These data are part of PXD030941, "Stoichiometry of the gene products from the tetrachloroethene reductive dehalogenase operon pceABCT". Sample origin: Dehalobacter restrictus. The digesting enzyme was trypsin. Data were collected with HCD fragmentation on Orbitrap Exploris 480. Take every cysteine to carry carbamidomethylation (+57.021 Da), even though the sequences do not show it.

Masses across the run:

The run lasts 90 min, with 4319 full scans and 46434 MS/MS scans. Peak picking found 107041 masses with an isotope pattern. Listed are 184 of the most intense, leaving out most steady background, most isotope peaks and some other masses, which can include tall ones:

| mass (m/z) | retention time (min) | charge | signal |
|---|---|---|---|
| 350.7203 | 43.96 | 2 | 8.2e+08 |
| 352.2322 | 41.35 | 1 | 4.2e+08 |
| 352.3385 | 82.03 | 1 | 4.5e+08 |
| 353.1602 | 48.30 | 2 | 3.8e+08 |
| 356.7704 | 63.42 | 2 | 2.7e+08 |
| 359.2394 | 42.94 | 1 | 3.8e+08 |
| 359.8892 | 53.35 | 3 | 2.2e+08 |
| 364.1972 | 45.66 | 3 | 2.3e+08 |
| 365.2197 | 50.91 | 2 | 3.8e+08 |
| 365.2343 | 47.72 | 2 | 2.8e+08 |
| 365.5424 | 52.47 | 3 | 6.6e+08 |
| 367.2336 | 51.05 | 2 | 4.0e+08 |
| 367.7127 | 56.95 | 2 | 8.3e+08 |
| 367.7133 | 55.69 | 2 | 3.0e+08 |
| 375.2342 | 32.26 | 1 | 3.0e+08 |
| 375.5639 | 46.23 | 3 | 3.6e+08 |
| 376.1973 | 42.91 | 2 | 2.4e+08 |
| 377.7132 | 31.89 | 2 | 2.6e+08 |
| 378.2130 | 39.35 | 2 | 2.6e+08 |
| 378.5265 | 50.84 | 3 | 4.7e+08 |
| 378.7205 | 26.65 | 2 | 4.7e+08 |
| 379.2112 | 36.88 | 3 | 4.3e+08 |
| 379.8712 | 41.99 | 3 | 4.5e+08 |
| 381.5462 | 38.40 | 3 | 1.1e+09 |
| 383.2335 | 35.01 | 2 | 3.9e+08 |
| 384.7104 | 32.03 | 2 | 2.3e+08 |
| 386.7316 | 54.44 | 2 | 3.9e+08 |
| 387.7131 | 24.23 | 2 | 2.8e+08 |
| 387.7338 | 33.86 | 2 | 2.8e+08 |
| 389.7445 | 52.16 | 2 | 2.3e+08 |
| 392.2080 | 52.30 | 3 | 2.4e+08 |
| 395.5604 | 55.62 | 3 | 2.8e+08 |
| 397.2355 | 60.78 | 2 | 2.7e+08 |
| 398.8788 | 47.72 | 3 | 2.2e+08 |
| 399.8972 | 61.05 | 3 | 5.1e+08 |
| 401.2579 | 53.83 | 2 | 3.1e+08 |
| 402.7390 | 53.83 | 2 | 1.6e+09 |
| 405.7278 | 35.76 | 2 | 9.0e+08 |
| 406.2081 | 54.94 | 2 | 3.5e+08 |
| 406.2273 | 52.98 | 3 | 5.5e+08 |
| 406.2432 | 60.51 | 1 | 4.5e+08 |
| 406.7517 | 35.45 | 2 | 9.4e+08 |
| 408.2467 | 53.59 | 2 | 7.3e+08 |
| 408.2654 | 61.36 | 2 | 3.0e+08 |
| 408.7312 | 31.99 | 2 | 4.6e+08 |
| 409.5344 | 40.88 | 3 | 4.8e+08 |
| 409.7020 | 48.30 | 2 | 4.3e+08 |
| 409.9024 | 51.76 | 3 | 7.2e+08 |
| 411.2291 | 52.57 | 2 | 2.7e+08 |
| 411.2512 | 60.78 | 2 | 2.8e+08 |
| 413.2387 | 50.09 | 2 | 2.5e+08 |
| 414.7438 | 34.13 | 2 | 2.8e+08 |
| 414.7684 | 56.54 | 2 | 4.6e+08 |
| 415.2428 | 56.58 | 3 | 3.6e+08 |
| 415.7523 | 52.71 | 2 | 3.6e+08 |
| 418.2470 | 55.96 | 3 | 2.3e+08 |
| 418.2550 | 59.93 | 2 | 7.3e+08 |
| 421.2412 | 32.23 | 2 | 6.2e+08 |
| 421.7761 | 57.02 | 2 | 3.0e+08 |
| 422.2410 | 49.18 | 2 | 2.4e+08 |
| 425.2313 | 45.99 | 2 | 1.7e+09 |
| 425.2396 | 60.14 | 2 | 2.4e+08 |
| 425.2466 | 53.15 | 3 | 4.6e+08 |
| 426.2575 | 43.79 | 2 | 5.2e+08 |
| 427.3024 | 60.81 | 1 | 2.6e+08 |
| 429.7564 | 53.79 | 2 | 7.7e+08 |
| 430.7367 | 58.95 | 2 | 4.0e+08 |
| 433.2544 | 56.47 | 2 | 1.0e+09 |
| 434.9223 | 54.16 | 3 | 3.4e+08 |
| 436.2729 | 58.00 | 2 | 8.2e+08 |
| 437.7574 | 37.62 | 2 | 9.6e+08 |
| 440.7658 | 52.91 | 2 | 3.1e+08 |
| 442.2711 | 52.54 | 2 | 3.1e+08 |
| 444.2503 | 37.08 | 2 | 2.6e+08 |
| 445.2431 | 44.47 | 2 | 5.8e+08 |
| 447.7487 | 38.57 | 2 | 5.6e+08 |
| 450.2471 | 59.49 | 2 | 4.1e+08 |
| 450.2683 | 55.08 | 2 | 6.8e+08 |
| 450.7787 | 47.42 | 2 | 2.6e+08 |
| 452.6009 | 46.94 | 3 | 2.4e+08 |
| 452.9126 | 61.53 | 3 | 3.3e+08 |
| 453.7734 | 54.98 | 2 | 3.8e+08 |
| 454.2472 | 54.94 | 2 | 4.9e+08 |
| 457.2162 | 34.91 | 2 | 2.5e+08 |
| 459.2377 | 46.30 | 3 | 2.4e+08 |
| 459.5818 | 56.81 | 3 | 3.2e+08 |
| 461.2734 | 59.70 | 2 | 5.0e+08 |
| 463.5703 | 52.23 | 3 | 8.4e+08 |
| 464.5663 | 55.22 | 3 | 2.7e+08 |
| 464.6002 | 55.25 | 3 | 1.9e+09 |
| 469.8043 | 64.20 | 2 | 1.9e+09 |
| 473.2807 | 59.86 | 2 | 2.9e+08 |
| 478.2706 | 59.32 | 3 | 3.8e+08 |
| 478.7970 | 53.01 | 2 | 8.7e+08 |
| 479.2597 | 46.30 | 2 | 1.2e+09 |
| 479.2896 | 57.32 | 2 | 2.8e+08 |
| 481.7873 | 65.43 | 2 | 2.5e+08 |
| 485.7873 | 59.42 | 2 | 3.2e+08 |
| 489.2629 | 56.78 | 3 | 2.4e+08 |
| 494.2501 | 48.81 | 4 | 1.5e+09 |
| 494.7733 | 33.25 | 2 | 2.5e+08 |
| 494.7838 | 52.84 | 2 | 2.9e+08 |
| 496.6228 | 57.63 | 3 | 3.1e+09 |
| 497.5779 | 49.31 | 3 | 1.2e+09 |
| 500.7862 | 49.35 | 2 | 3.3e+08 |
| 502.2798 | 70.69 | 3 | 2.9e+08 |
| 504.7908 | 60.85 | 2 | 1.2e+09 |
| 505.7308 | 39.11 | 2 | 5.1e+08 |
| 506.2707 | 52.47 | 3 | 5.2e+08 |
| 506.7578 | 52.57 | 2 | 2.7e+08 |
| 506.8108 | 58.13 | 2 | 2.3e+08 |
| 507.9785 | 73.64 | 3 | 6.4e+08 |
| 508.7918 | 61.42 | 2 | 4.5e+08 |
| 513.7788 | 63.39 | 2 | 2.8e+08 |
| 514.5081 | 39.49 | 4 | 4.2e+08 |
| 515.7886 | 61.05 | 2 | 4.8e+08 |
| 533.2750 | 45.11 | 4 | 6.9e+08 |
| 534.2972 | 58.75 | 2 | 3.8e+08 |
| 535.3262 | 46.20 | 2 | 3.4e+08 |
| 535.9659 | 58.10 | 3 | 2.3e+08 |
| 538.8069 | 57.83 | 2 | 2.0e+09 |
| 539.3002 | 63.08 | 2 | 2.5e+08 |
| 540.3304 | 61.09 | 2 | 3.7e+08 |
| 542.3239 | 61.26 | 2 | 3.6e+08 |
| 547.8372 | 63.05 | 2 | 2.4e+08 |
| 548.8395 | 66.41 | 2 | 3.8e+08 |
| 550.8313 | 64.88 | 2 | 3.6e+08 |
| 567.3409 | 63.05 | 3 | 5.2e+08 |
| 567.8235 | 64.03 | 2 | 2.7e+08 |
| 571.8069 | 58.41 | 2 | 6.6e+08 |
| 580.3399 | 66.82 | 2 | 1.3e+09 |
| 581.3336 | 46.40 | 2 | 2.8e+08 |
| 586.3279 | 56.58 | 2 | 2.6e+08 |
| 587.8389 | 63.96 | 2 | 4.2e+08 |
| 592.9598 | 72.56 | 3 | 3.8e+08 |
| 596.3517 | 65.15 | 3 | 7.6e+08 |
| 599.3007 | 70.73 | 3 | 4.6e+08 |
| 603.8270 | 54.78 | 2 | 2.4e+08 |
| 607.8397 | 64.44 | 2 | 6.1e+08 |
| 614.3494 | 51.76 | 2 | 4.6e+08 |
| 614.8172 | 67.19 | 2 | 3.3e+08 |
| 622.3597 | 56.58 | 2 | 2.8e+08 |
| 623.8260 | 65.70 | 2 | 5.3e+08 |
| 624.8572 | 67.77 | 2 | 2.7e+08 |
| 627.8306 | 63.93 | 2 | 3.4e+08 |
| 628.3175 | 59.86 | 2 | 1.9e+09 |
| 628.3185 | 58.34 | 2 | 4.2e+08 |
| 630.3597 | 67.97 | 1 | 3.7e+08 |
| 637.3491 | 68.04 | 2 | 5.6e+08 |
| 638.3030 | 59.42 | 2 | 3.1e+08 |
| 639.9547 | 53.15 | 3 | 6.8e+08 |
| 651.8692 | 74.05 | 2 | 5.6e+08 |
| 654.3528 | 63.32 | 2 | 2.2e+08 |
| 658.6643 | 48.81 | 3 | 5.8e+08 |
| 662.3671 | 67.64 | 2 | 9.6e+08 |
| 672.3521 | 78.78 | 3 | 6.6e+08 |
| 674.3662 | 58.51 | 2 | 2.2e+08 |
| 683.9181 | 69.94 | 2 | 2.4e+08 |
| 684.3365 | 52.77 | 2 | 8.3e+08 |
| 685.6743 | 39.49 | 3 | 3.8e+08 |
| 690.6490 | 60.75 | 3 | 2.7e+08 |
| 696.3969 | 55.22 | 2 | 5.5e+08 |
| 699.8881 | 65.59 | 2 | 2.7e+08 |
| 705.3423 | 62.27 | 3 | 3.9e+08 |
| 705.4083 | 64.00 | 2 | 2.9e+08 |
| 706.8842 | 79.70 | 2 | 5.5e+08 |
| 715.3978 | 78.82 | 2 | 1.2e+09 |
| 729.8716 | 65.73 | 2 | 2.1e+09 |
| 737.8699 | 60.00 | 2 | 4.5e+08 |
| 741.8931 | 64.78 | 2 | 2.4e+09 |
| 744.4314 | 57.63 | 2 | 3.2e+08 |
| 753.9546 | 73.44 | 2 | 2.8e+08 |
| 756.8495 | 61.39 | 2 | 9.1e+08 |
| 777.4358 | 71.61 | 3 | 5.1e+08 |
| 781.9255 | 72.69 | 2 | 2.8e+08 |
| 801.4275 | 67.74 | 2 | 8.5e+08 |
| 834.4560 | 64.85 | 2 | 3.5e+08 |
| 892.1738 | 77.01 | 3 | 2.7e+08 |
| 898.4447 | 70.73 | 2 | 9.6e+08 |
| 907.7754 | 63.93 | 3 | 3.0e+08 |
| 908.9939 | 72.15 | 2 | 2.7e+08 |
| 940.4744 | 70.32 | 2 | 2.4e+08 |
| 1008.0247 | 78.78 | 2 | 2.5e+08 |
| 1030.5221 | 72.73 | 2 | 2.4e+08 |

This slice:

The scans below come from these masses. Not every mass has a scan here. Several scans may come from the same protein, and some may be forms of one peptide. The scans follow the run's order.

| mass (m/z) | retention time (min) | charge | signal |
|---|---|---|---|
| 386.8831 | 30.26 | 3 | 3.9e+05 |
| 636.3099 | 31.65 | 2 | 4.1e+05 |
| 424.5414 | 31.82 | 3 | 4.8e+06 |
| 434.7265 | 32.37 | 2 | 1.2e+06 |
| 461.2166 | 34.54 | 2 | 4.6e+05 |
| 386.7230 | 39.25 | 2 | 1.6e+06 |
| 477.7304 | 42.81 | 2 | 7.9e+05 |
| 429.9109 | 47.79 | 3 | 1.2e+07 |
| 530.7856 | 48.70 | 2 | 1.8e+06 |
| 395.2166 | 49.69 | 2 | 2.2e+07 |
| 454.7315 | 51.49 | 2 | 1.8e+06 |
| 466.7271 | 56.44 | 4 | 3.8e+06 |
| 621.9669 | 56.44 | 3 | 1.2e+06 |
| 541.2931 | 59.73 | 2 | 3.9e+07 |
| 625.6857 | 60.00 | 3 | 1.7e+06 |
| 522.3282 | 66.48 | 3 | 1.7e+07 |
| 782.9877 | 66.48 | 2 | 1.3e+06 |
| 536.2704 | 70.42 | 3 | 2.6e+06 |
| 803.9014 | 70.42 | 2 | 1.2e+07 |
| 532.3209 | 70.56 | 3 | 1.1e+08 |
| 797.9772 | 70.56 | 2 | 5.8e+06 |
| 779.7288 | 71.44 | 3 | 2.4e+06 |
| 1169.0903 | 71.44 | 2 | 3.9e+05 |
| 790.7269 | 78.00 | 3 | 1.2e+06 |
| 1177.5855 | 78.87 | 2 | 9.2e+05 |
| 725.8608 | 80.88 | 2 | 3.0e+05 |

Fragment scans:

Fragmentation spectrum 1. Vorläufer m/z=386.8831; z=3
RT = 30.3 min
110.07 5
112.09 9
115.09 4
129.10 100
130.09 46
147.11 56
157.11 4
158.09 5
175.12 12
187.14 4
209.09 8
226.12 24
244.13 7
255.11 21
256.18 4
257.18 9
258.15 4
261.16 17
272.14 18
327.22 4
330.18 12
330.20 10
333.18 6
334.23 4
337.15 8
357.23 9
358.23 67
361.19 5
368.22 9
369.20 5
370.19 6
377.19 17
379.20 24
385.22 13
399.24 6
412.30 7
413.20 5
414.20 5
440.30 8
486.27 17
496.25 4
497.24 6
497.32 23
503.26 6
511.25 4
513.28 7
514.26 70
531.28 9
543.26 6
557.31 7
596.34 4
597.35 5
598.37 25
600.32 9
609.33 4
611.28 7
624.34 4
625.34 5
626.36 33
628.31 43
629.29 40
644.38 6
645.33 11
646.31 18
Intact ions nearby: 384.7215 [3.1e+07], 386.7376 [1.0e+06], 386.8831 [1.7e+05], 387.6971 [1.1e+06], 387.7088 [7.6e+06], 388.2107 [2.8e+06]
Matched peaks: none made
Suggested sequence: no confident match

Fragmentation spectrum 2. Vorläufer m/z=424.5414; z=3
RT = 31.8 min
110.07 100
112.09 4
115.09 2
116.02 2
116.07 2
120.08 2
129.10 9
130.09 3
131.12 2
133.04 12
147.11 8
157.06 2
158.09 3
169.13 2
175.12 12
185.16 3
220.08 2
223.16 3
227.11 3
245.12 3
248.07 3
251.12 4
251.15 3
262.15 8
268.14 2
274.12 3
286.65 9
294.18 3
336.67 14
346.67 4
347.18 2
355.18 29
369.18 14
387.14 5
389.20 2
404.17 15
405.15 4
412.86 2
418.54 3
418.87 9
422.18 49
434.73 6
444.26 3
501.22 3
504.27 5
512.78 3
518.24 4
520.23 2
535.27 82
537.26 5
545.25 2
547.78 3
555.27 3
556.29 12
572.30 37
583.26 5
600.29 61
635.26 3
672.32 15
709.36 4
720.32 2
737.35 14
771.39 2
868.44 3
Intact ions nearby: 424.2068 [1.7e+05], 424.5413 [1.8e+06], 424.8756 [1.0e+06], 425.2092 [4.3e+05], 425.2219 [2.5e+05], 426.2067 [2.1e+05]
Matched peaks: immonium H (110.07) | immonium R-NH3 (112.09) | a1 (133.04) | y1-NH3 (158.09) | y1 (175.12) | a2 (220.08) | int HL-CO (223.16) | y2-NH3 (245.12) | b2 (248.07) | int HL (251.15) | y2 (262.15) | y4++ (268.14) | int LC (274.12) | y5++ (336.67) | b6++ (369.18) | b3-NH3 (387.14) | b3 (404.17) | p-H2O+++ (418.54) | p-NH3+++ (418.87) | y3 (422.18) | y7++ (434.73) | b4 (501.22) | y8-NH3++ (504.27) | y8++ (512.78) | y4-NH3 (518.24) | y4 (535.27) | y9-NH3++ (547.78) | y9++ (556.29) | a5 (572.30) | b5-NH3 (583.26) | b5 (600.29) | y5 (672.32) | a6 (709.36) | b6-NH3 (720.32) | b6 (737.35) | y6 (771.39) | y7 (868.44)
Suggested sequence: CSRPVHLCSR (0.99)
Source protein: 3-methyl-2-oxobutanoate dehydrogenase subunit VorB (vorB, A0A857DJL7)

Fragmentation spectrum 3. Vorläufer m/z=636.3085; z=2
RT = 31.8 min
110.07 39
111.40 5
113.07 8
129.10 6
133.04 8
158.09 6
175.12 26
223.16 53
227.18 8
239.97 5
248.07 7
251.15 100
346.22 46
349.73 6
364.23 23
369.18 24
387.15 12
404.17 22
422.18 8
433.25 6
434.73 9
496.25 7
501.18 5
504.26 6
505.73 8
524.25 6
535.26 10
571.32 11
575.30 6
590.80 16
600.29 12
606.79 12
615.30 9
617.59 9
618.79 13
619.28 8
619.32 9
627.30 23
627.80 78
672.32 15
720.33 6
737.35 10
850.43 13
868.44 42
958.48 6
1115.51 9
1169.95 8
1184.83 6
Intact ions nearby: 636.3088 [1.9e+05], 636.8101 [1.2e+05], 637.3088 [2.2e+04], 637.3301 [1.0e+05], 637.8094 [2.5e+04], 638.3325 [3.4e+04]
The same neutral mass as scan 2, at another charge and at about the same time. Recurring here: scan 2's b6, b6++, y1, y3, y4, y5, y7 and y7++.
Matched peaks: immonium H (110.07) | a1 (133.04) | y1-NH3 (158.09) | y1 (175.12) | int HL-CO (223.16) | b2 (248.07) | int HL (251.15) | b6++ (369.18) | b3-NH3 (387.15) | b3 (404.17) | y3 (422.18) | y7++ (434.73) | y8-NH3++ (504.26) | b8++ (505.73) | y4 (535.26) | b5 (600.29) | p-H2O++ (627.30) | p-NH3++ (627.80) | y5 (672.32) | b6-NH3 (720.33) | b6 (737.35) | b7 (850.43) | y7 (868.44)
Suggested sequence: CSRPVHLCSR (0.99)
Source protein: 3-methyl-2-oxobutanoate dehydrogenase subunit VorB (vorB, A0A857DJL7)

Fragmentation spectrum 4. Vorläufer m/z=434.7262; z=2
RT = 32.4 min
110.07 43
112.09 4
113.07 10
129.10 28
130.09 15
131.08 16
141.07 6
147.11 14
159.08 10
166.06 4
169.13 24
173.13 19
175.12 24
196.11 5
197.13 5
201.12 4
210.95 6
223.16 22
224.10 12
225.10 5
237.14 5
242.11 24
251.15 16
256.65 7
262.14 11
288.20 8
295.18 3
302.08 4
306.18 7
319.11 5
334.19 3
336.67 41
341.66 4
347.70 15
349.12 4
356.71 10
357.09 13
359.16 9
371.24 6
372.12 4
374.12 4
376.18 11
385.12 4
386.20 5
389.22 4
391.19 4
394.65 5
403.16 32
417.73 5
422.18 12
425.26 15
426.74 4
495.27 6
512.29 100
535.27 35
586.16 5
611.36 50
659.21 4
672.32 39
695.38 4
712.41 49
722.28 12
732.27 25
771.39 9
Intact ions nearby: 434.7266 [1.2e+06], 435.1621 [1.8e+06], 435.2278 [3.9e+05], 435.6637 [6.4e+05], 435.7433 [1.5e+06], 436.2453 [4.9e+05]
Relative to scan 2, this peptide measures about 403.16 Da lighter. Shared peaks include scan 2's y1, y3, y4, y5, y5++ and y6. Shifted by that mass: scan 2's b5 to 197.13 (b2 here), b6 to 334.19 (b3 here).
Matched peaks: immonium H (110.07) | immonium R-NH3 (112.09) | a2 (169.13) | y1 (175.12) | b2 (197.13) | b3 (334.19) | y5++ (336.67) | y6++ (386.20) | y3 (422.18) | y4 (535.27) | y5 (672.32) | y6 (771.39)
Suggested sequence: PVHLCSR (0.98)
Source protein: 3-methyl-2-oxobutanoate dehydrogenase subunit VorB (vorB, A0A857DJL7)

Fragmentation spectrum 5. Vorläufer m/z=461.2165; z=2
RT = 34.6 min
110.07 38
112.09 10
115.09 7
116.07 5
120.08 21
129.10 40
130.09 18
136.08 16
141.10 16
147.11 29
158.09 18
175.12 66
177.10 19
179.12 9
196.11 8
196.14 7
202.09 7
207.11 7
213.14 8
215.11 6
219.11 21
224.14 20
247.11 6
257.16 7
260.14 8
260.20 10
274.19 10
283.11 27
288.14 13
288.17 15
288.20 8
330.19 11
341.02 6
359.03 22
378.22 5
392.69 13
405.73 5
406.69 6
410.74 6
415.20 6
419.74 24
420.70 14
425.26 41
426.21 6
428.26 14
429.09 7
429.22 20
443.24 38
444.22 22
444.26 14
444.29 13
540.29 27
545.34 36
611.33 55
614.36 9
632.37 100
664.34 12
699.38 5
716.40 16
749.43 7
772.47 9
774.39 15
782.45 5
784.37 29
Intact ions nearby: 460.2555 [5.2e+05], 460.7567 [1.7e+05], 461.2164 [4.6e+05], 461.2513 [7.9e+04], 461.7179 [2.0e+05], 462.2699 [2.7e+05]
Matched peaks: immonium H (110.07) | immonium R-NH3 (112.09) | immonium Y (136.08) | y1-NH3 (158.09) | y1 (175.12) | b2-CH4SO (247.11) | a2 (283.11) | y2 (288.20) | y3 (425.26) | p-CH4SO++ (429.22) | y4 (540.29) | y5 (611.33) | y6 (774.39)
Suggested sequence: M(ox)YADHLR (0.99)
Source protein: Large ribosomal subunit assembly factor BipA (typA, A0A857DKS0)

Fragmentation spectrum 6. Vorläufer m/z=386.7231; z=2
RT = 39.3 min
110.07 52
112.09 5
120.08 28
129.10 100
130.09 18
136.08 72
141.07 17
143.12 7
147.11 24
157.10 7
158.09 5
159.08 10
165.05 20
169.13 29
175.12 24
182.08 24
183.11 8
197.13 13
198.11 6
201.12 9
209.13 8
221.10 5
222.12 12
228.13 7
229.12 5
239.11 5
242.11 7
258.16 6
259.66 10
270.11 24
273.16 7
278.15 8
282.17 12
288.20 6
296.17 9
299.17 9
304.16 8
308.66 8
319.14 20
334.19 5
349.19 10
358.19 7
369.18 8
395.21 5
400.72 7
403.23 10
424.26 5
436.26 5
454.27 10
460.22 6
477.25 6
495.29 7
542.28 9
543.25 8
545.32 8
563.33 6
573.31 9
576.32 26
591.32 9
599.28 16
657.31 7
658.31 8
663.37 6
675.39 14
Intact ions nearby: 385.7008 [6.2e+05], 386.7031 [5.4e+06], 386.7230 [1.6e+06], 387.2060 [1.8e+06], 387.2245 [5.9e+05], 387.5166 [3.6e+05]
Matched peaks: none made
Suggested sequence: none found

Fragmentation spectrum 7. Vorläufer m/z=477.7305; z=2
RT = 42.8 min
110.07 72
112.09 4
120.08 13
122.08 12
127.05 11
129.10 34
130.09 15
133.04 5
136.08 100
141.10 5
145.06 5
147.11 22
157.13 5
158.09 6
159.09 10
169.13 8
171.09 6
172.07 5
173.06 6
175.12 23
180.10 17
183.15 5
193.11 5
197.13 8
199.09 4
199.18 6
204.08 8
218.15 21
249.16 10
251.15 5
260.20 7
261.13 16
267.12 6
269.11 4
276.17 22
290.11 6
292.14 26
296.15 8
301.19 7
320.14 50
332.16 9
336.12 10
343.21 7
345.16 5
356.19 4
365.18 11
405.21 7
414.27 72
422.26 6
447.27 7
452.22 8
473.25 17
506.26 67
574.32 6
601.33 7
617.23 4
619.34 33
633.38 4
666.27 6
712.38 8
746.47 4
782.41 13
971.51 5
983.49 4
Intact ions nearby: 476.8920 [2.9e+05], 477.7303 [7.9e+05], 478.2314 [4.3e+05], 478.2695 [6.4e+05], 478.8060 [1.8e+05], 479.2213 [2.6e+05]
Matched peaks: immonium R-NH3 (112.09) | immonium Y (136.08) | a2 (145.06) | y1-NH3 (158.09) | b2 (173.06) | y1 (175.12) | y2 (276.17) | b3 (336.12) | y3 (405.21) | y4 (506.26) | y5-H2O (601.33) | y5 (619.34) | y6 (782.41)
Suggested sequence: GDYLTETR (0.99)
Source protein: Large ribosomal subunit assembly factor BipA (typA, A0A857DKS0)

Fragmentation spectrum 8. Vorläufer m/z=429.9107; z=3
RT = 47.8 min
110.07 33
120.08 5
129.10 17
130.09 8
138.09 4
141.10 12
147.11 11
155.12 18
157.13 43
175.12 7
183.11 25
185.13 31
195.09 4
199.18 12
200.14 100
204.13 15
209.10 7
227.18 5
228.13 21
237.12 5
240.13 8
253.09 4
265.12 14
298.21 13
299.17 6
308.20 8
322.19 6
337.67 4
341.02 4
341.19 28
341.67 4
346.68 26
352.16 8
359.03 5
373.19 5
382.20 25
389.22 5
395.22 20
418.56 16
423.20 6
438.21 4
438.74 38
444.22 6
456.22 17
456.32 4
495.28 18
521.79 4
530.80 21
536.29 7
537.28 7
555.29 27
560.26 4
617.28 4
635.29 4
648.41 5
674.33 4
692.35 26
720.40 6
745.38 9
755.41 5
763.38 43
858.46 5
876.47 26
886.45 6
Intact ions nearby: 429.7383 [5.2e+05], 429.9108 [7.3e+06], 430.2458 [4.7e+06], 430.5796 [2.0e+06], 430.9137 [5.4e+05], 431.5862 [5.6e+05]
Matched peaks: immonium H (110.07) | y1-H2O (129.10) | y1-NH3 (130.09) | y1 (147.11) | int LA-CO (157.13) | int LA (185.13) | int HG (195.09) | int II-CO (199.18) | a2 (200.14) | y2 (204.13) | int AH (209.10) | int II (227.18) | b2 (228.13) | int DH (253.09) | int LAI (298.21) | b3 (299.17) | int IAH (322.19) | y6-H2O++ (337.67) | y3 (341.19) | y6++ (346.68) | int HVD (352.16) | y7-H2O++ (373.19) | y7++ (382.20) | b4-NH3 (395.22) | int AHVD (423.20) | y4-H2O (438.21) | y8++ (438.74) | y4 (456.22) | y9++ (495.28) | y10-H2O++ (521.79) | y10++ (530.80) | y5-H2O (537.28) | y5 (555.29) | y6-H2O (674.33) | y6 (692.35) | y7-H2O (745.38) | y7 (763.38) | y8-H2O (858.46) | y8 (876.47)
Suggested sequence: NLAIIAHVDHGK (0.50) / NIAIIAHVDHGK (0.50)
Source protein: Large ribosomal subunit assembly factor BipA (typA, A0A857DKS0)

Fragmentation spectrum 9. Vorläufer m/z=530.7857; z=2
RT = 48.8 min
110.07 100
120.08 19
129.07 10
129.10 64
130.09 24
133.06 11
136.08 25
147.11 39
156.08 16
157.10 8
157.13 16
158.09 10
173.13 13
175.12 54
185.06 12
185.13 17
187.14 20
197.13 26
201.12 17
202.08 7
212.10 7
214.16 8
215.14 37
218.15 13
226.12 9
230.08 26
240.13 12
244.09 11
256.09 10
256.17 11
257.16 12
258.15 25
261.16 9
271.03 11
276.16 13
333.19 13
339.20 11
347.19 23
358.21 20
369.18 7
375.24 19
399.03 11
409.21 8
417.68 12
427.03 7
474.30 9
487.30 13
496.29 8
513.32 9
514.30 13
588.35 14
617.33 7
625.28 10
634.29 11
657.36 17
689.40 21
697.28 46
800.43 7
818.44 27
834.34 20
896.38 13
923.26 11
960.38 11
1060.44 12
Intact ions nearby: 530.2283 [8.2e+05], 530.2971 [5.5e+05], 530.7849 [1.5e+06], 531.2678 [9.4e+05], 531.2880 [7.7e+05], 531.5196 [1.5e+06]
Matched peaks: y1-NH3 (158.09) | y1 (175.12) | a2 (215.14) | y3-NH3 (358.21) | y3 (375.24) | y4 (474.30) | y5 (588.35) | y6 (689.40) | y7-H2O (800.43) | y7 (818.44)
Suggested sequence: EIETNVSLR (0.99)
Source protein: Large ribosomal subunit assembly factor BipA (typA, A0A857DKS0)

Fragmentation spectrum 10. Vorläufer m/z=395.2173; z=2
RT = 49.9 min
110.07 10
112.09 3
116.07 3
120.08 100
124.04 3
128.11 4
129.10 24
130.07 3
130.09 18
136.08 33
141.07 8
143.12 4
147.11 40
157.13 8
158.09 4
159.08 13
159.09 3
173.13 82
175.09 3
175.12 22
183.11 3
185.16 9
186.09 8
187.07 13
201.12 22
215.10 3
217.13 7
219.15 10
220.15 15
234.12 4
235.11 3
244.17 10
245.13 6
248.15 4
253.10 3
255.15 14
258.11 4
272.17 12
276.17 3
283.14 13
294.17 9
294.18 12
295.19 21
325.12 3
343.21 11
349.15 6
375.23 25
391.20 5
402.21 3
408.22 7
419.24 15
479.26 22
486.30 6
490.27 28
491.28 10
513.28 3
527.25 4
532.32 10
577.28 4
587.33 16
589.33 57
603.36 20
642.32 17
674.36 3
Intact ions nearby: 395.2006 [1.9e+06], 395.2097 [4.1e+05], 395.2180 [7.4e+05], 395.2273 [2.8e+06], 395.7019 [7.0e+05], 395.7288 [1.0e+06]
Matched peaks: immonium R-NH3 (112.09) | immonium F (120.08) | y1-NH3 (158.09) | a2 (159.08) | y1 (175.12) | b2 (187.07) | y2-NH3 (255.15) | b3 (258.11) | y2 (272.17) | y3-NH3 (402.21) | y3 (419.24) | y4 (532.32) | y5 (603.36)
Suggested sequence: GEAIFPR (0.50) / GEALFPR (0.50)

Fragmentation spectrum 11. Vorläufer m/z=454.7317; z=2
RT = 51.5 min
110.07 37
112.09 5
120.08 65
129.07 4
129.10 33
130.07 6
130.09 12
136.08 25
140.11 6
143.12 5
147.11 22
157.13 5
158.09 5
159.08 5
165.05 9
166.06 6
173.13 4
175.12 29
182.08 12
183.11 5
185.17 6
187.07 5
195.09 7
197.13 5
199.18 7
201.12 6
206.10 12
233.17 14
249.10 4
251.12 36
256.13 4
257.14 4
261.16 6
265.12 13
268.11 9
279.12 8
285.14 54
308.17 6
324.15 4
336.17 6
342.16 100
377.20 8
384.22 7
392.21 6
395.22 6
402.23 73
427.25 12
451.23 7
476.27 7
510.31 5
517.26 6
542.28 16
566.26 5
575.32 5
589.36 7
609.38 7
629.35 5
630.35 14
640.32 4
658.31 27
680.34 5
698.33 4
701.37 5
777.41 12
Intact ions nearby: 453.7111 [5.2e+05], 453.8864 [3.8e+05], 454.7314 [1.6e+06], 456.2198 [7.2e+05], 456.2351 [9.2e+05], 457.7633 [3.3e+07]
Matched peaks: immonium F (120.08) | y1-H2O (129.10) | y1-NH3 (130.09) | y1 (147.11) | a2 (251.12) | int PGT (256.13) | b2 (279.12) | y4-H2O (384.22) | y4 (402.23) | y5 (517.26) | y6 (630.35) | y7 (777.41)
Suggested sequence: MFIDPGTK (0.99)
Source protein: Large ribosomal subunit assembly factor BipA (typA, A0A857DKS0)

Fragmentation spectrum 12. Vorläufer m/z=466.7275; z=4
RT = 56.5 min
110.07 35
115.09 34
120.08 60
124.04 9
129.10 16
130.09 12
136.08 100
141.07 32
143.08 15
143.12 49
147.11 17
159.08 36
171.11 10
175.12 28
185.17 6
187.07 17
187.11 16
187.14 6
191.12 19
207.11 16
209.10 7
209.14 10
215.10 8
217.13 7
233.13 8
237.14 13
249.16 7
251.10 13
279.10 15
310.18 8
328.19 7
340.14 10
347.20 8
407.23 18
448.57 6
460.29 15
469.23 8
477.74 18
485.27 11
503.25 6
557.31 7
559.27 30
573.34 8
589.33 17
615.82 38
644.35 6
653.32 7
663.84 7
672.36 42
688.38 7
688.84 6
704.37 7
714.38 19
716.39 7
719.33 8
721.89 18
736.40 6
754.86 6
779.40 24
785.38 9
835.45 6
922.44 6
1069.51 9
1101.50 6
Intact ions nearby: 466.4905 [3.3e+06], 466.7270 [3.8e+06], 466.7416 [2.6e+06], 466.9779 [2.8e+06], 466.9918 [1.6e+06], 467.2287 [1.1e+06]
Matched peaks: immonium H (110.07) | immonium F (120.08) | y1-H2O (129.10) | y1-NH3 (130.09) | immonium Y (136.08) | y1 (147.11) | a2 (159.08) | b2 (187.07) | y2 (310.18) | int MAH (340.14) | y3 (407.23) | y12+++ (503.25) | y10++ (653.32) | y11++ (688.84) | y6 (785.38) | y7 (922.44) | y8 (1069.51)
Suggested sequence: GEGIMAHVFHSYQPYK (0.99)
Source protein: Large ribosomal subunit assembly factor BipA (typA, A0A857DKS0)

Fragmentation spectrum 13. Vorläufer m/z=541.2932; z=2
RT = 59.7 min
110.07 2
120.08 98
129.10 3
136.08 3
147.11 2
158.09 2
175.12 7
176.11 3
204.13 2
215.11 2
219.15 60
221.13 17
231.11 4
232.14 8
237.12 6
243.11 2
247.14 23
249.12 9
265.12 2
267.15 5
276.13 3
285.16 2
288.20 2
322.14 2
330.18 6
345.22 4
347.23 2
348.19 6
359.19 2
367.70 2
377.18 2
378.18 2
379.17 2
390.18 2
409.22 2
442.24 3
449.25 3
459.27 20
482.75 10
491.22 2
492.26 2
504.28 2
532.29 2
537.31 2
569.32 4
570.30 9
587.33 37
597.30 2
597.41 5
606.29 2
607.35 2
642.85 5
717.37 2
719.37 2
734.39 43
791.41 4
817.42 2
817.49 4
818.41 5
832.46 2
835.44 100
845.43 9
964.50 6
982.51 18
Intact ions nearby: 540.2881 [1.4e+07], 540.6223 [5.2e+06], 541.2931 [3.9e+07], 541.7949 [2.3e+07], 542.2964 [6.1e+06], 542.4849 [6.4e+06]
Matched peaks: immonium F (120.08) | y1-NH3 (158.09) | y1 (175.12) | y2-NH3 (215.11) | a2 (219.15) | int FT-CO (221.13) | int FT-H2O (231.11) | y2 (232.14) | int QN (243.11) | b2 (247.14) | int FT (249.12) | int FQ (276.13) | b3-H2O (330.18) | y3 (345.22) | b3 (348.19) | y6-NH3++ (359.19) | y6++ (367.70) | int TFQ (377.18) | int FQN (390.18) | y7-H2O++ (409.22) | y4-NH3 (442.24) | y4 (459.27) | y8-H2O++ (482.75) | int TFQN (491.22) | p-H2O++ (532.29) | y5-NH3 (570.30) | y5 (587.33) | b5-NH3 (606.29) | y6-NH3 (717.37) | y6 (734.39) | y7-NH3 (818.41) | y7 (835.44) | y8-H2O (964.50) | y8 (982.51)
Suggested sequence: VFTFQNLGR (0.99)
Source protein: Large ribosomal subunit assembly factor BipA (typA, A0A857DKS0)

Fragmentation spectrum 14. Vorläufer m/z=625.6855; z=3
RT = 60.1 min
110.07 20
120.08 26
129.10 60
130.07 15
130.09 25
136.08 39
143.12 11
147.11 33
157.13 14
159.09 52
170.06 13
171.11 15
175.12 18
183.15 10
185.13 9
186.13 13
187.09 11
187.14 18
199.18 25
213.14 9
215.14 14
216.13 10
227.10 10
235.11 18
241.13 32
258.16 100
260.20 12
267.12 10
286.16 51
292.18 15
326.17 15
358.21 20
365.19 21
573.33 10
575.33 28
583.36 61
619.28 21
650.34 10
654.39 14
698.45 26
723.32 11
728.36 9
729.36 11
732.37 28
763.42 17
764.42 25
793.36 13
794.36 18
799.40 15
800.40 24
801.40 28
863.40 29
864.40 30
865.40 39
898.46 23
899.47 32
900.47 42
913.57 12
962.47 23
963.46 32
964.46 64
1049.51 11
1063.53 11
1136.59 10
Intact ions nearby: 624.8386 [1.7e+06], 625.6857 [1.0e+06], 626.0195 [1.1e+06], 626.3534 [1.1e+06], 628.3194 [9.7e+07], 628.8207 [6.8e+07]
Matched peaks: immonium F (120.08) | y1-H2O (129.10) | y1-NH3 (130.09) | y1 (147.11) | y3++ (187.14) | y2 (260.20) | int PEV (326.17) | b5 (619.28) | y6 (698.45) | b6 (732.37) | b7 (863.40) | b7 13C (864.40) | y8 (913.57) | b8 (962.47) | b9 (1049.51)
Suggested sequence: REGFELMVSKPEVILK (0.99)
Source protein: Large ribosomal subunit assembly factor BipA (typA, A0A857DKS0)

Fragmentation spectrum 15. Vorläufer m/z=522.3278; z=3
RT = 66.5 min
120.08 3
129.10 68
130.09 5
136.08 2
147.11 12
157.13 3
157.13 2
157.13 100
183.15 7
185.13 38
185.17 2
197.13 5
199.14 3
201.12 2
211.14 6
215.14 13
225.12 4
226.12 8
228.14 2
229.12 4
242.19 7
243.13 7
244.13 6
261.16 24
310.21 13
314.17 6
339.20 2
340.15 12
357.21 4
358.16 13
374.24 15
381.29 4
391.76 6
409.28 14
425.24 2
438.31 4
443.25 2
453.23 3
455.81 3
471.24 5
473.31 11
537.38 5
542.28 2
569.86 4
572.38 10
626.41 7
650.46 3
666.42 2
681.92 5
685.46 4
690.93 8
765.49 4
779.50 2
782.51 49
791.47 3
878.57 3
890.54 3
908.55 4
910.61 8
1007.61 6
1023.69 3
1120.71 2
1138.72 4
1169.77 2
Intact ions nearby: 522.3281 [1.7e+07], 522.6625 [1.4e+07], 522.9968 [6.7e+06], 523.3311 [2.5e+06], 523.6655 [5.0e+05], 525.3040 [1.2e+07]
Matched peaks: y1-H2O (129.10) | y1-NH3 (130.09) | y1 (147.11) | a2 (157.13) | int PI-CO (183.15) | b2 (185.13) | int VV (199.14) | int LD-CO (201.12) | int PI (211.14) | int LE-CO (215.14) | int LE-H2O (225.12) | int IN (228.14) | int LD (229.12) | int LK (242.19) | int LE (243.13) | y2-NH3 (244.13) | y2 (261.16) | int PIV (310.21) | b3 (314.17) | int ELD-H2O (340.15) | y3-NH3 (357.21) | int ELD (358.16) | y3 (374.24) | y7++ (391.76) | int PIVV (409.28) | int KPIV (438.31) | y8++ (455.81) | int LELD (471.24) | y4 (473.31) | b5 (542.28) | y10++ (569.86) | y5 (572.38) | y11++ (626.41) | y12-H2O++ (681.92) | y6 (685.46) | y12++ (690.93) | y7-NH3 (765.49) | y7 (782.51) | y8 (910.61) | y9 (1023.69) | y10-H2O (1120.71) | y10 (1138.72)
Suggested sequence: ALELDLKPIVVINK (0.99)
Source protein: Large ribosomal subunit assembly factor BipA (typA, A0A857DKS0)

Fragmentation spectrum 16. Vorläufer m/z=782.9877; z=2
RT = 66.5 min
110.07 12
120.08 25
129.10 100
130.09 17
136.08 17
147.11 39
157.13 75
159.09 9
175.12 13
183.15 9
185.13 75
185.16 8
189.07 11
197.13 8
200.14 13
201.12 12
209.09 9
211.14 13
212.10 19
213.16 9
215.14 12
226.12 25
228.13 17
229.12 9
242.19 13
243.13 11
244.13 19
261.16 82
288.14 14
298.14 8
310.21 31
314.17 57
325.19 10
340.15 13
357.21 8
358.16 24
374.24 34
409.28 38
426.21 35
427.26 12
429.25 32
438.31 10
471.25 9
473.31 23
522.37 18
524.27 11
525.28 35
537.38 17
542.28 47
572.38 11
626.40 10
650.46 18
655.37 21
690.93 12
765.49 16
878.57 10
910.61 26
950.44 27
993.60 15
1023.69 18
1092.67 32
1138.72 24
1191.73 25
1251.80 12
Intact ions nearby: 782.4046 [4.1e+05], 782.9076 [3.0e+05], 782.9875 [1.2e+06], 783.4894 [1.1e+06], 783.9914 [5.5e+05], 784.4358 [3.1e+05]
Same neutral mass as scan 15, in a different charge state and at about the same time. Shared peaks include scan 15's y3, y4, y5, y8, y9, y10, y11++ and y12++.
Matched peaks: y1-H2O (129.10) | y1-NH3 (130.09) | y1 (147.11) | a2 (157.13) | int PI-CO (183.15) | b2 (185.13) | int IV-CO (185.16) | int IN-CO (200.14) | int LD-CO (201.12) | int PI (211.14) | int IV (213.16) | int LE-CO (215.14) | int IN (228.13) | int LD (229.12) | int LK (242.19) | int LE (243.13) | y2-NH3 (244.13) | y2 (261.16) | int PIV (310.21) | b3 (314.17) | int ELD-H2O (340.15) | y3-NH3 (357.21) | int ELD (358.16) | y3 (374.24) | int PIVV (409.28) | b4 (427.26) | int KPIV (438.31) | int LELD (471.25) | y4 (473.31) | int PIVVI (522.37) | b5-H2O (524.27) | b5 (542.28) | y5 (572.38) | y11++ (626.40) | b6 (655.37) | y12++ (690.93) | y7-NH3 (765.49) | y8 (910.61) | b9 (993.60) | y9 (1023.69) | b10 (1092.67) | y10 (1138.72) | b11 (1191.73) | y11 (1251.80)
Suggested sequence: ALELDLKPIVVINK (0.99)
Source protein: Large ribosomal subunit assembly factor BipA (typA, A0A857DKS0)

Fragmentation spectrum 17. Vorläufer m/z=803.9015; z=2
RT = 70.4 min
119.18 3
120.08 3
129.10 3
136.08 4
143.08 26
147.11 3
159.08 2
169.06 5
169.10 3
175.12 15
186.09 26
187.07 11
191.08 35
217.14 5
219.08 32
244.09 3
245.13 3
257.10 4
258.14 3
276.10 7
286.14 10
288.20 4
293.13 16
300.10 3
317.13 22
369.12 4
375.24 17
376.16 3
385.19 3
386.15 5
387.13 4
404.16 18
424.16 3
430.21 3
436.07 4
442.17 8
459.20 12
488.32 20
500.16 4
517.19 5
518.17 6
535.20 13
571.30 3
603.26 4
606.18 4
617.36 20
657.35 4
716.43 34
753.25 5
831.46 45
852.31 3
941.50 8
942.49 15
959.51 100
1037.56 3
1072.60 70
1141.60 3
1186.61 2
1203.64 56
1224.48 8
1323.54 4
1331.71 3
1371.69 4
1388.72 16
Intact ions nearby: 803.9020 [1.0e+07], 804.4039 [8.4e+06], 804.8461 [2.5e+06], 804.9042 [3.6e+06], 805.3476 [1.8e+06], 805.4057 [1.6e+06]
Matched peaks: y1 (175.12) | int GQ (186.09) | a2 (191.08) | int MI-CO (217.14) | b2 (219.08) | int QD (244.09) | int MI (245.13) | b3 (276.10) | y2 (288.20) | int MGQ (317.13) | y3 (375.24) | a4 (376.16) | b4-H2O (386.15) | b4-NH3 (387.13) | b4 (404.16) | int GQMI (430.21) | y4 (488.32) | b5-H2O (517.19) | b5-NH3 (518.17) | b5 (535.20) | y5 (617.36) | y11-H2O++ (657.35) | y6 (716.43) | y7 (831.46) | y8-H2O (941.50) | y8-NH3 (942.49) | y8 (959.51) | y9 (1072.60) | y10-NH3 (1186.61) | y10 (1203.64) | y11 (1331.71) | y12-NH3 (1371.69) | y12 (1388.72)
Suggested sequence: SMGQMIQDVELSIR (0.99)
Source protein: 3-methyl-2-oxobutanoate dehydrogenase subunit VorB (vorB, A0A857DJL7)

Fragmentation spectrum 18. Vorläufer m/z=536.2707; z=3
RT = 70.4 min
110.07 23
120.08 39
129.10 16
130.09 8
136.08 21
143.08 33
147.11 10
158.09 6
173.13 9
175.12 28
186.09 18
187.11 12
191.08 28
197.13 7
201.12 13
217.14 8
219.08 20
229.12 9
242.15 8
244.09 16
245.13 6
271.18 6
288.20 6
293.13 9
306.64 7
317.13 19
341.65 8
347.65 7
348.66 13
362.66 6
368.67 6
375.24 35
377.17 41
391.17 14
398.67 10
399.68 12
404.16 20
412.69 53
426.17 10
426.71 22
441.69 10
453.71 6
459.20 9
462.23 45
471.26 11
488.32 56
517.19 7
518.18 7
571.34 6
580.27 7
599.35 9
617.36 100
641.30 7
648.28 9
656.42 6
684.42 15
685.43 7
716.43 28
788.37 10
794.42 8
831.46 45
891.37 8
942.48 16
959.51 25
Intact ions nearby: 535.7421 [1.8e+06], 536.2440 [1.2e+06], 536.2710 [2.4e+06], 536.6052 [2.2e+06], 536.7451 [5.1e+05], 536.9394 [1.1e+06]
The same neutral mass as scan 17, in a different charge state and at about the same time. Shared peaks include that scan's y1, y2, y3, y4, y5, y6, y7 and y8.
Matched peaks: y1-NH3 (158.09) | int LS-CO (173.13) | y1 (175.12) | int GQ (186.09) | a2 (191.08) | int LS (201.12) | int MI-CO (217.14) | b2 (219.08) | int VE (229.12) | int IQ (242.15) | int QD (244.09) | int MI (245.13) | y2-NH3 (271.18) | y2 (288.20) | int MGQ (317.13) | y3 (375.24) | b4 (404.16) | y8-H2O++ (471.26) | y4 (488.32) | b5-H2O (517.19) | b5-NH3 (518.18) | y5-H2O (599.35) | y5 (617.36) | b6 (648.28) | y6 (716.43) | y7 (831.46) | b8 (891.37) | y8-NH3 (942.48) | y8 (959.51)
Suggested sequence: SMGQMIQDVELSIR (0.99)
Source protein: 3-methyl-2-oxobutanoate dehydrogenase subunit VorB (vorB, A0A857DJL7)

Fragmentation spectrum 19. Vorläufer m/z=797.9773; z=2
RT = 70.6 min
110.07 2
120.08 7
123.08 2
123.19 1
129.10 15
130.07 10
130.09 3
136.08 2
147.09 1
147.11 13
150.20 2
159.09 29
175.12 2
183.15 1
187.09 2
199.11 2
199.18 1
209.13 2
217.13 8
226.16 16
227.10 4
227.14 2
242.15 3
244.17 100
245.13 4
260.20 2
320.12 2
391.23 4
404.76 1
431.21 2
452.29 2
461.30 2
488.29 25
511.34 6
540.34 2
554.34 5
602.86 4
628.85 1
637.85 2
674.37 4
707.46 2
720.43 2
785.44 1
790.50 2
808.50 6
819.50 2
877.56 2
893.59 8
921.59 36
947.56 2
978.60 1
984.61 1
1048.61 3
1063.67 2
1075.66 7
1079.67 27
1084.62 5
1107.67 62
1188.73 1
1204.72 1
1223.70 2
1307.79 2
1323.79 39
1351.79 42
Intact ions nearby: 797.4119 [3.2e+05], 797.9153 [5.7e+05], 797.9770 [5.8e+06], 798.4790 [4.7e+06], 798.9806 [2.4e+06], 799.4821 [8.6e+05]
Matched peaks: immonium F (120.08) | y1-H2O (129.10) | y1-NH3 (130.09) | y1 (147.11) | immonium W (159.09) | int PF-CO (217.13) | y2-H2O (226.16) | y2-NH3 (227.14) | b3 (242.15) | y2 (244.17) | int PF (245.13) | y3 (391.23) | b8++ (404.76) | int WPF (431.21) | b9-H2O++ (452.29) | b9++ (461.30) | y4 (488.29) | b5 (511.34) | b10++ (554.34) | b11++ (602.86) | y5 (674.37) | b7 (707.46) | b8-H2O (790.50) | b8 (808.50) | a9 (893.59) | b9 (921.59) | a10 (1079.67) | y9 (1084.62) | b10 (1107.67) | b11 (1204.72) | y10-NH3 (1223.70) | a12 (1323.79) | b12 (1351.79)
Suggested sequence: AGLIRPVTLWPFPK (0.99)
Source protein: 3-methyl-2-oxobutanoate dehydrogenase subunit VorB (vorB, A0A857DJL7)

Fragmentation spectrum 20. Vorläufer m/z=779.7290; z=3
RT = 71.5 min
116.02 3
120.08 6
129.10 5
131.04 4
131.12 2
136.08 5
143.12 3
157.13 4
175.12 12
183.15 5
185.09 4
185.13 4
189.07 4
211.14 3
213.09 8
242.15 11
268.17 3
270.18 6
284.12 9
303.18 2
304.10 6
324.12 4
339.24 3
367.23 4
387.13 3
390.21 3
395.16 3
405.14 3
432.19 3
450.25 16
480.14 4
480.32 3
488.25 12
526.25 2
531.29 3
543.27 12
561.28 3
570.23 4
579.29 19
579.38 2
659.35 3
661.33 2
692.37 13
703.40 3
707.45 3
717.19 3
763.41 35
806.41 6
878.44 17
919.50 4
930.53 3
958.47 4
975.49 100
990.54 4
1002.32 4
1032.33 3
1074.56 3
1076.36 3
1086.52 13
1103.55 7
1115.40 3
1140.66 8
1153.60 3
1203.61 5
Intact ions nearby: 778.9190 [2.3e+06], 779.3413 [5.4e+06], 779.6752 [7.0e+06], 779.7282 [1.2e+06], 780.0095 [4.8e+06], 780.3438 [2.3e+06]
Matched peaks: immonium F (120.08) | a2 (129.10) | immonium Y (136.08) | y1 (175.12) | b3 (270.18) | y4 (531.29) | y5 (659.35) | y6 (806.41) | y7 (919.50) | y8 (990.54) | y9 (1153.60)
Suggested sequence: GVLVASDPGESTAYALFQLQDR (0.90)
Source protein: Large ribosomal subunit assembly factor BipA (typA, A0A857DKS0)

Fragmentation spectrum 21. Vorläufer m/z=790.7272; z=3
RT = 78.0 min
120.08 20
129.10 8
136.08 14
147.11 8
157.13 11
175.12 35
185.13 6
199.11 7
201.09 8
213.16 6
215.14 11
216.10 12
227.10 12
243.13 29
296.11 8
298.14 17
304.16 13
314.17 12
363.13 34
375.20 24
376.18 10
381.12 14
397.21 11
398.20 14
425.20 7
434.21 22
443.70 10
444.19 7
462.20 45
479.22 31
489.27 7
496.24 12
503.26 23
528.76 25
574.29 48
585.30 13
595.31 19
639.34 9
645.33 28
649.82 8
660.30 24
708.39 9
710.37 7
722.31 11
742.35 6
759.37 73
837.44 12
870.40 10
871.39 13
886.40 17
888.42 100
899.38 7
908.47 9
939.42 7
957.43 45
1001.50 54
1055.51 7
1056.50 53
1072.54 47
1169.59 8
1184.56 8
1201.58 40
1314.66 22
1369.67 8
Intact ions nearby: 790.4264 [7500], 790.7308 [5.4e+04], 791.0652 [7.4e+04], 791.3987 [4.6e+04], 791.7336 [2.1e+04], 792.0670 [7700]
Matched peaks: int AI-CO (157.13) | y1 (175.12) | int AI (185.13) | int PT (199.11) | int EA (201.09) | int VL (213.16) | int LE-CO (215.14) | b3 (216.10) | int PE (227.10) | int LE (243.13) | int PEA (298.14) | y2 (304.16) | int LEA (314.17) | b4 (363.13) | y3 (375.20) | int PEAV (397.21) | b5-CH4SO (398.20) | int PTPE (425.20) | a5 (434.21) | b5-H2O (444.19) | b5 (462.20) | int PTPEA (496.24) | y4 (503.26) | y5 (574.29) | int PTPEAV (595.31) | int PEAVLE (639.34) | y6 (645.33) | b7 (660.30) | y7-NH3 (742.35) | y7 (759.37) | y8-H2O (870.40) | y8-NH3 (871.39) | b9 (886.40) | y8 (888.42) | b10-H2O (939.42) | b10 (957.43) | y9 (1001.50) | y10-NH3 (1055.51) | b11 (1056.50) | y10 (1072.54) | b12 (1169.59) | y11-NH3 (1184.56) | y11 (1201.58) | y12 (1314.66) | b14 (1369.67)
Suggested sequence: TGGM(ox)VPTPEAVLEAIENAAQAER (0.99)
Source protein: 3-methyl-2-oxobutanoate dehydrogenase subunit VorB (vorB, A0A857DJL7)

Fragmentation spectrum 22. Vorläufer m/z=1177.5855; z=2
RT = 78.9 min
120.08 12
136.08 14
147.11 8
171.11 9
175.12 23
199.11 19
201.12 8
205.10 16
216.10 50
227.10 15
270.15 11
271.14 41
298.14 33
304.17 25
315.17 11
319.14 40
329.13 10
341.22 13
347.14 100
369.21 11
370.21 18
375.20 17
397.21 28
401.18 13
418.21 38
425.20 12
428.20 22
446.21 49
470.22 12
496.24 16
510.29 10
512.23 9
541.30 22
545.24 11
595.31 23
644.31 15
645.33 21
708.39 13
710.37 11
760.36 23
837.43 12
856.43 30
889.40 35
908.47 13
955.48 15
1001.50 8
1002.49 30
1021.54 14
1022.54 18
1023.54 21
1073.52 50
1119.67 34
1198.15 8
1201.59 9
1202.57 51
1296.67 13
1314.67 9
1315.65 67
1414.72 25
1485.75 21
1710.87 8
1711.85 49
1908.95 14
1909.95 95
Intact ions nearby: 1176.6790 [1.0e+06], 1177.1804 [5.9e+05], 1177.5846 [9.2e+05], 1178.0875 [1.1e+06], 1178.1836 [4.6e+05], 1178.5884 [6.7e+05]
Relative to scan 21, the neutral mass is about 16.00 Da lighter. Recurring here: scan 21's b3, y1, y2, y3, y6, y9, y11 and y12. Shifted by that mass: scan 21's b4 to 347.14, b5 to 446.21, b7 to 644.31.
Matched peaks: y1 (175.12) | b3 (216.10) | int AAQ (271.14) | int PEA (298.14) | y2 (304.17) | a4 (319.14) | b4-H2O (329.13) | b4 (347.14) | y3 (375.20) | int PEAV (397.21) | a5 (418.21) | int PTPE (425.20) | b5-H2O (428.20) | b5 (446.21) | int PTPEA (496.24) | int PEAVL (510.29) | int PTPEAV (595.31) | b7 (644.31) | y6 (645.33) | y9 (1001.50) | y11 (1201.59) | y12-H2O (1296.67) | y12 (1314.67) | y16 (1710.87)
Suggested sequence: TGGMVPTPEAVLEAIENAAQAER (0.99)
Source protein: 3-methyl-2-oxobutanoate dehydrogenase subunit VorB (vorB, A0A857DJL7)

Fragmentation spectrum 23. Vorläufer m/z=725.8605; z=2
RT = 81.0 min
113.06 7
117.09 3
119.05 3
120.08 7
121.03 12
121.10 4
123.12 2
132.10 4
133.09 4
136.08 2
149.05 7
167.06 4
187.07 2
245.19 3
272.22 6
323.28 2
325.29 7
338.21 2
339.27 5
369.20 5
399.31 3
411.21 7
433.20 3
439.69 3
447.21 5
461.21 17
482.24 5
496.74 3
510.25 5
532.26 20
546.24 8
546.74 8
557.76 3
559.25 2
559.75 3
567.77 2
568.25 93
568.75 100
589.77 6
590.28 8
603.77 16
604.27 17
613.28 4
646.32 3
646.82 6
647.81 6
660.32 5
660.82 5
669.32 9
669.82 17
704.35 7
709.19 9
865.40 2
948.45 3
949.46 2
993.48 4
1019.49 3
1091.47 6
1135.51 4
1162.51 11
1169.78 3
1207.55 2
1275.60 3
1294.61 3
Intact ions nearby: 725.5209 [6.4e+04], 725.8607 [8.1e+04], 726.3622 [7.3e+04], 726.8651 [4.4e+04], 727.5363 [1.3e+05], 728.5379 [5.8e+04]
Matched peaks: none made
Suggested sequence: not identified

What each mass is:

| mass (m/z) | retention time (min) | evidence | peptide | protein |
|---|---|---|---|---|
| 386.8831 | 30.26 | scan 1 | not assigned | - |
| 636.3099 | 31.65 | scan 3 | CSRPVHLCSR | vorB |
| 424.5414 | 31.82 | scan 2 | CSRPVHLCSR | vorB |
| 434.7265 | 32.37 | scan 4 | PVHLCSR | vorB |
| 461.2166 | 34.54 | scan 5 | M(ox)YADHLR | typA |
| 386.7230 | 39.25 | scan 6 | not assigned | - |
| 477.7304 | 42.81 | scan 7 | GDYLTETR | typA |
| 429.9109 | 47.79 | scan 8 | NLAIIAHVDHGK (I or L uncertain) | typA |
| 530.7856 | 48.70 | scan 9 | EIETNVSLR | typA |
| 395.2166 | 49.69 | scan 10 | GEAIFPR (I or L uncertain) | - |
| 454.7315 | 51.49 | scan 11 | MFIDPGTK | typA |
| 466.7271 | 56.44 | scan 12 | GEGIMAHVFHSYQPYK | typA |
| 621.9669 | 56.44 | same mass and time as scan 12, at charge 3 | GEGIMAHVFHSYQPYK | typA |
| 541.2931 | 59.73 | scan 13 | VFTFQNLGR | typA |
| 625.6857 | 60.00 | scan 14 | REGFELMVSKPEVILK | typA |
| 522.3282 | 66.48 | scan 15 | ALELDLKPIVVINK | typA |
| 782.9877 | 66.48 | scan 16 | ALELDLKPIVVINK | typA |
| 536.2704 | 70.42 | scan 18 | SMGQMIQDVELSIR | vorB |
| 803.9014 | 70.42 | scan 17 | SMGQMIQDVELSIR | vorB |
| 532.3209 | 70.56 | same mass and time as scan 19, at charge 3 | AGLIRPVTLWPFPK | vorB |
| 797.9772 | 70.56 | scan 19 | AGLIRPVTLWPFPK | vorB |
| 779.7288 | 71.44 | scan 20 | GVLVASDPGESTAYALFQLQDR | typA |
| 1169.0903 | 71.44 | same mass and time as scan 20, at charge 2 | GVLVASDPGESTAYALFQLQDR | typA |
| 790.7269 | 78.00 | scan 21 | TGGM(ox)VPTPEAVLEAIENAAQAER | vorB |
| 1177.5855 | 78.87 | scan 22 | TGGMVPTPEAVLEAIENAAQAER | vorB |
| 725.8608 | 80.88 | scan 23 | not assigned | - |

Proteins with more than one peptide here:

- Scans 2, 3, 4, 17, 18, 19, 21 and 22: 5 peptides of 3-methyl-2-oxobutanoate dehydrogenase subunit VorB (vorB, A0A857DJL7). These scans cover residues 275-288 and 307-353 of its 354 residues.
- Scans 5, 7, 8, 9, 11, 12, 13, 14, 15, 16 and 20: 10 peptides of Large ribosomal subunit assembly factor BipA (typA, A0A857DKS0). These scans cover residues 1-19, 117-130, 255-263, 339-347, 376-391, 454-477, 486-507 and 510-517 of its 609 residues.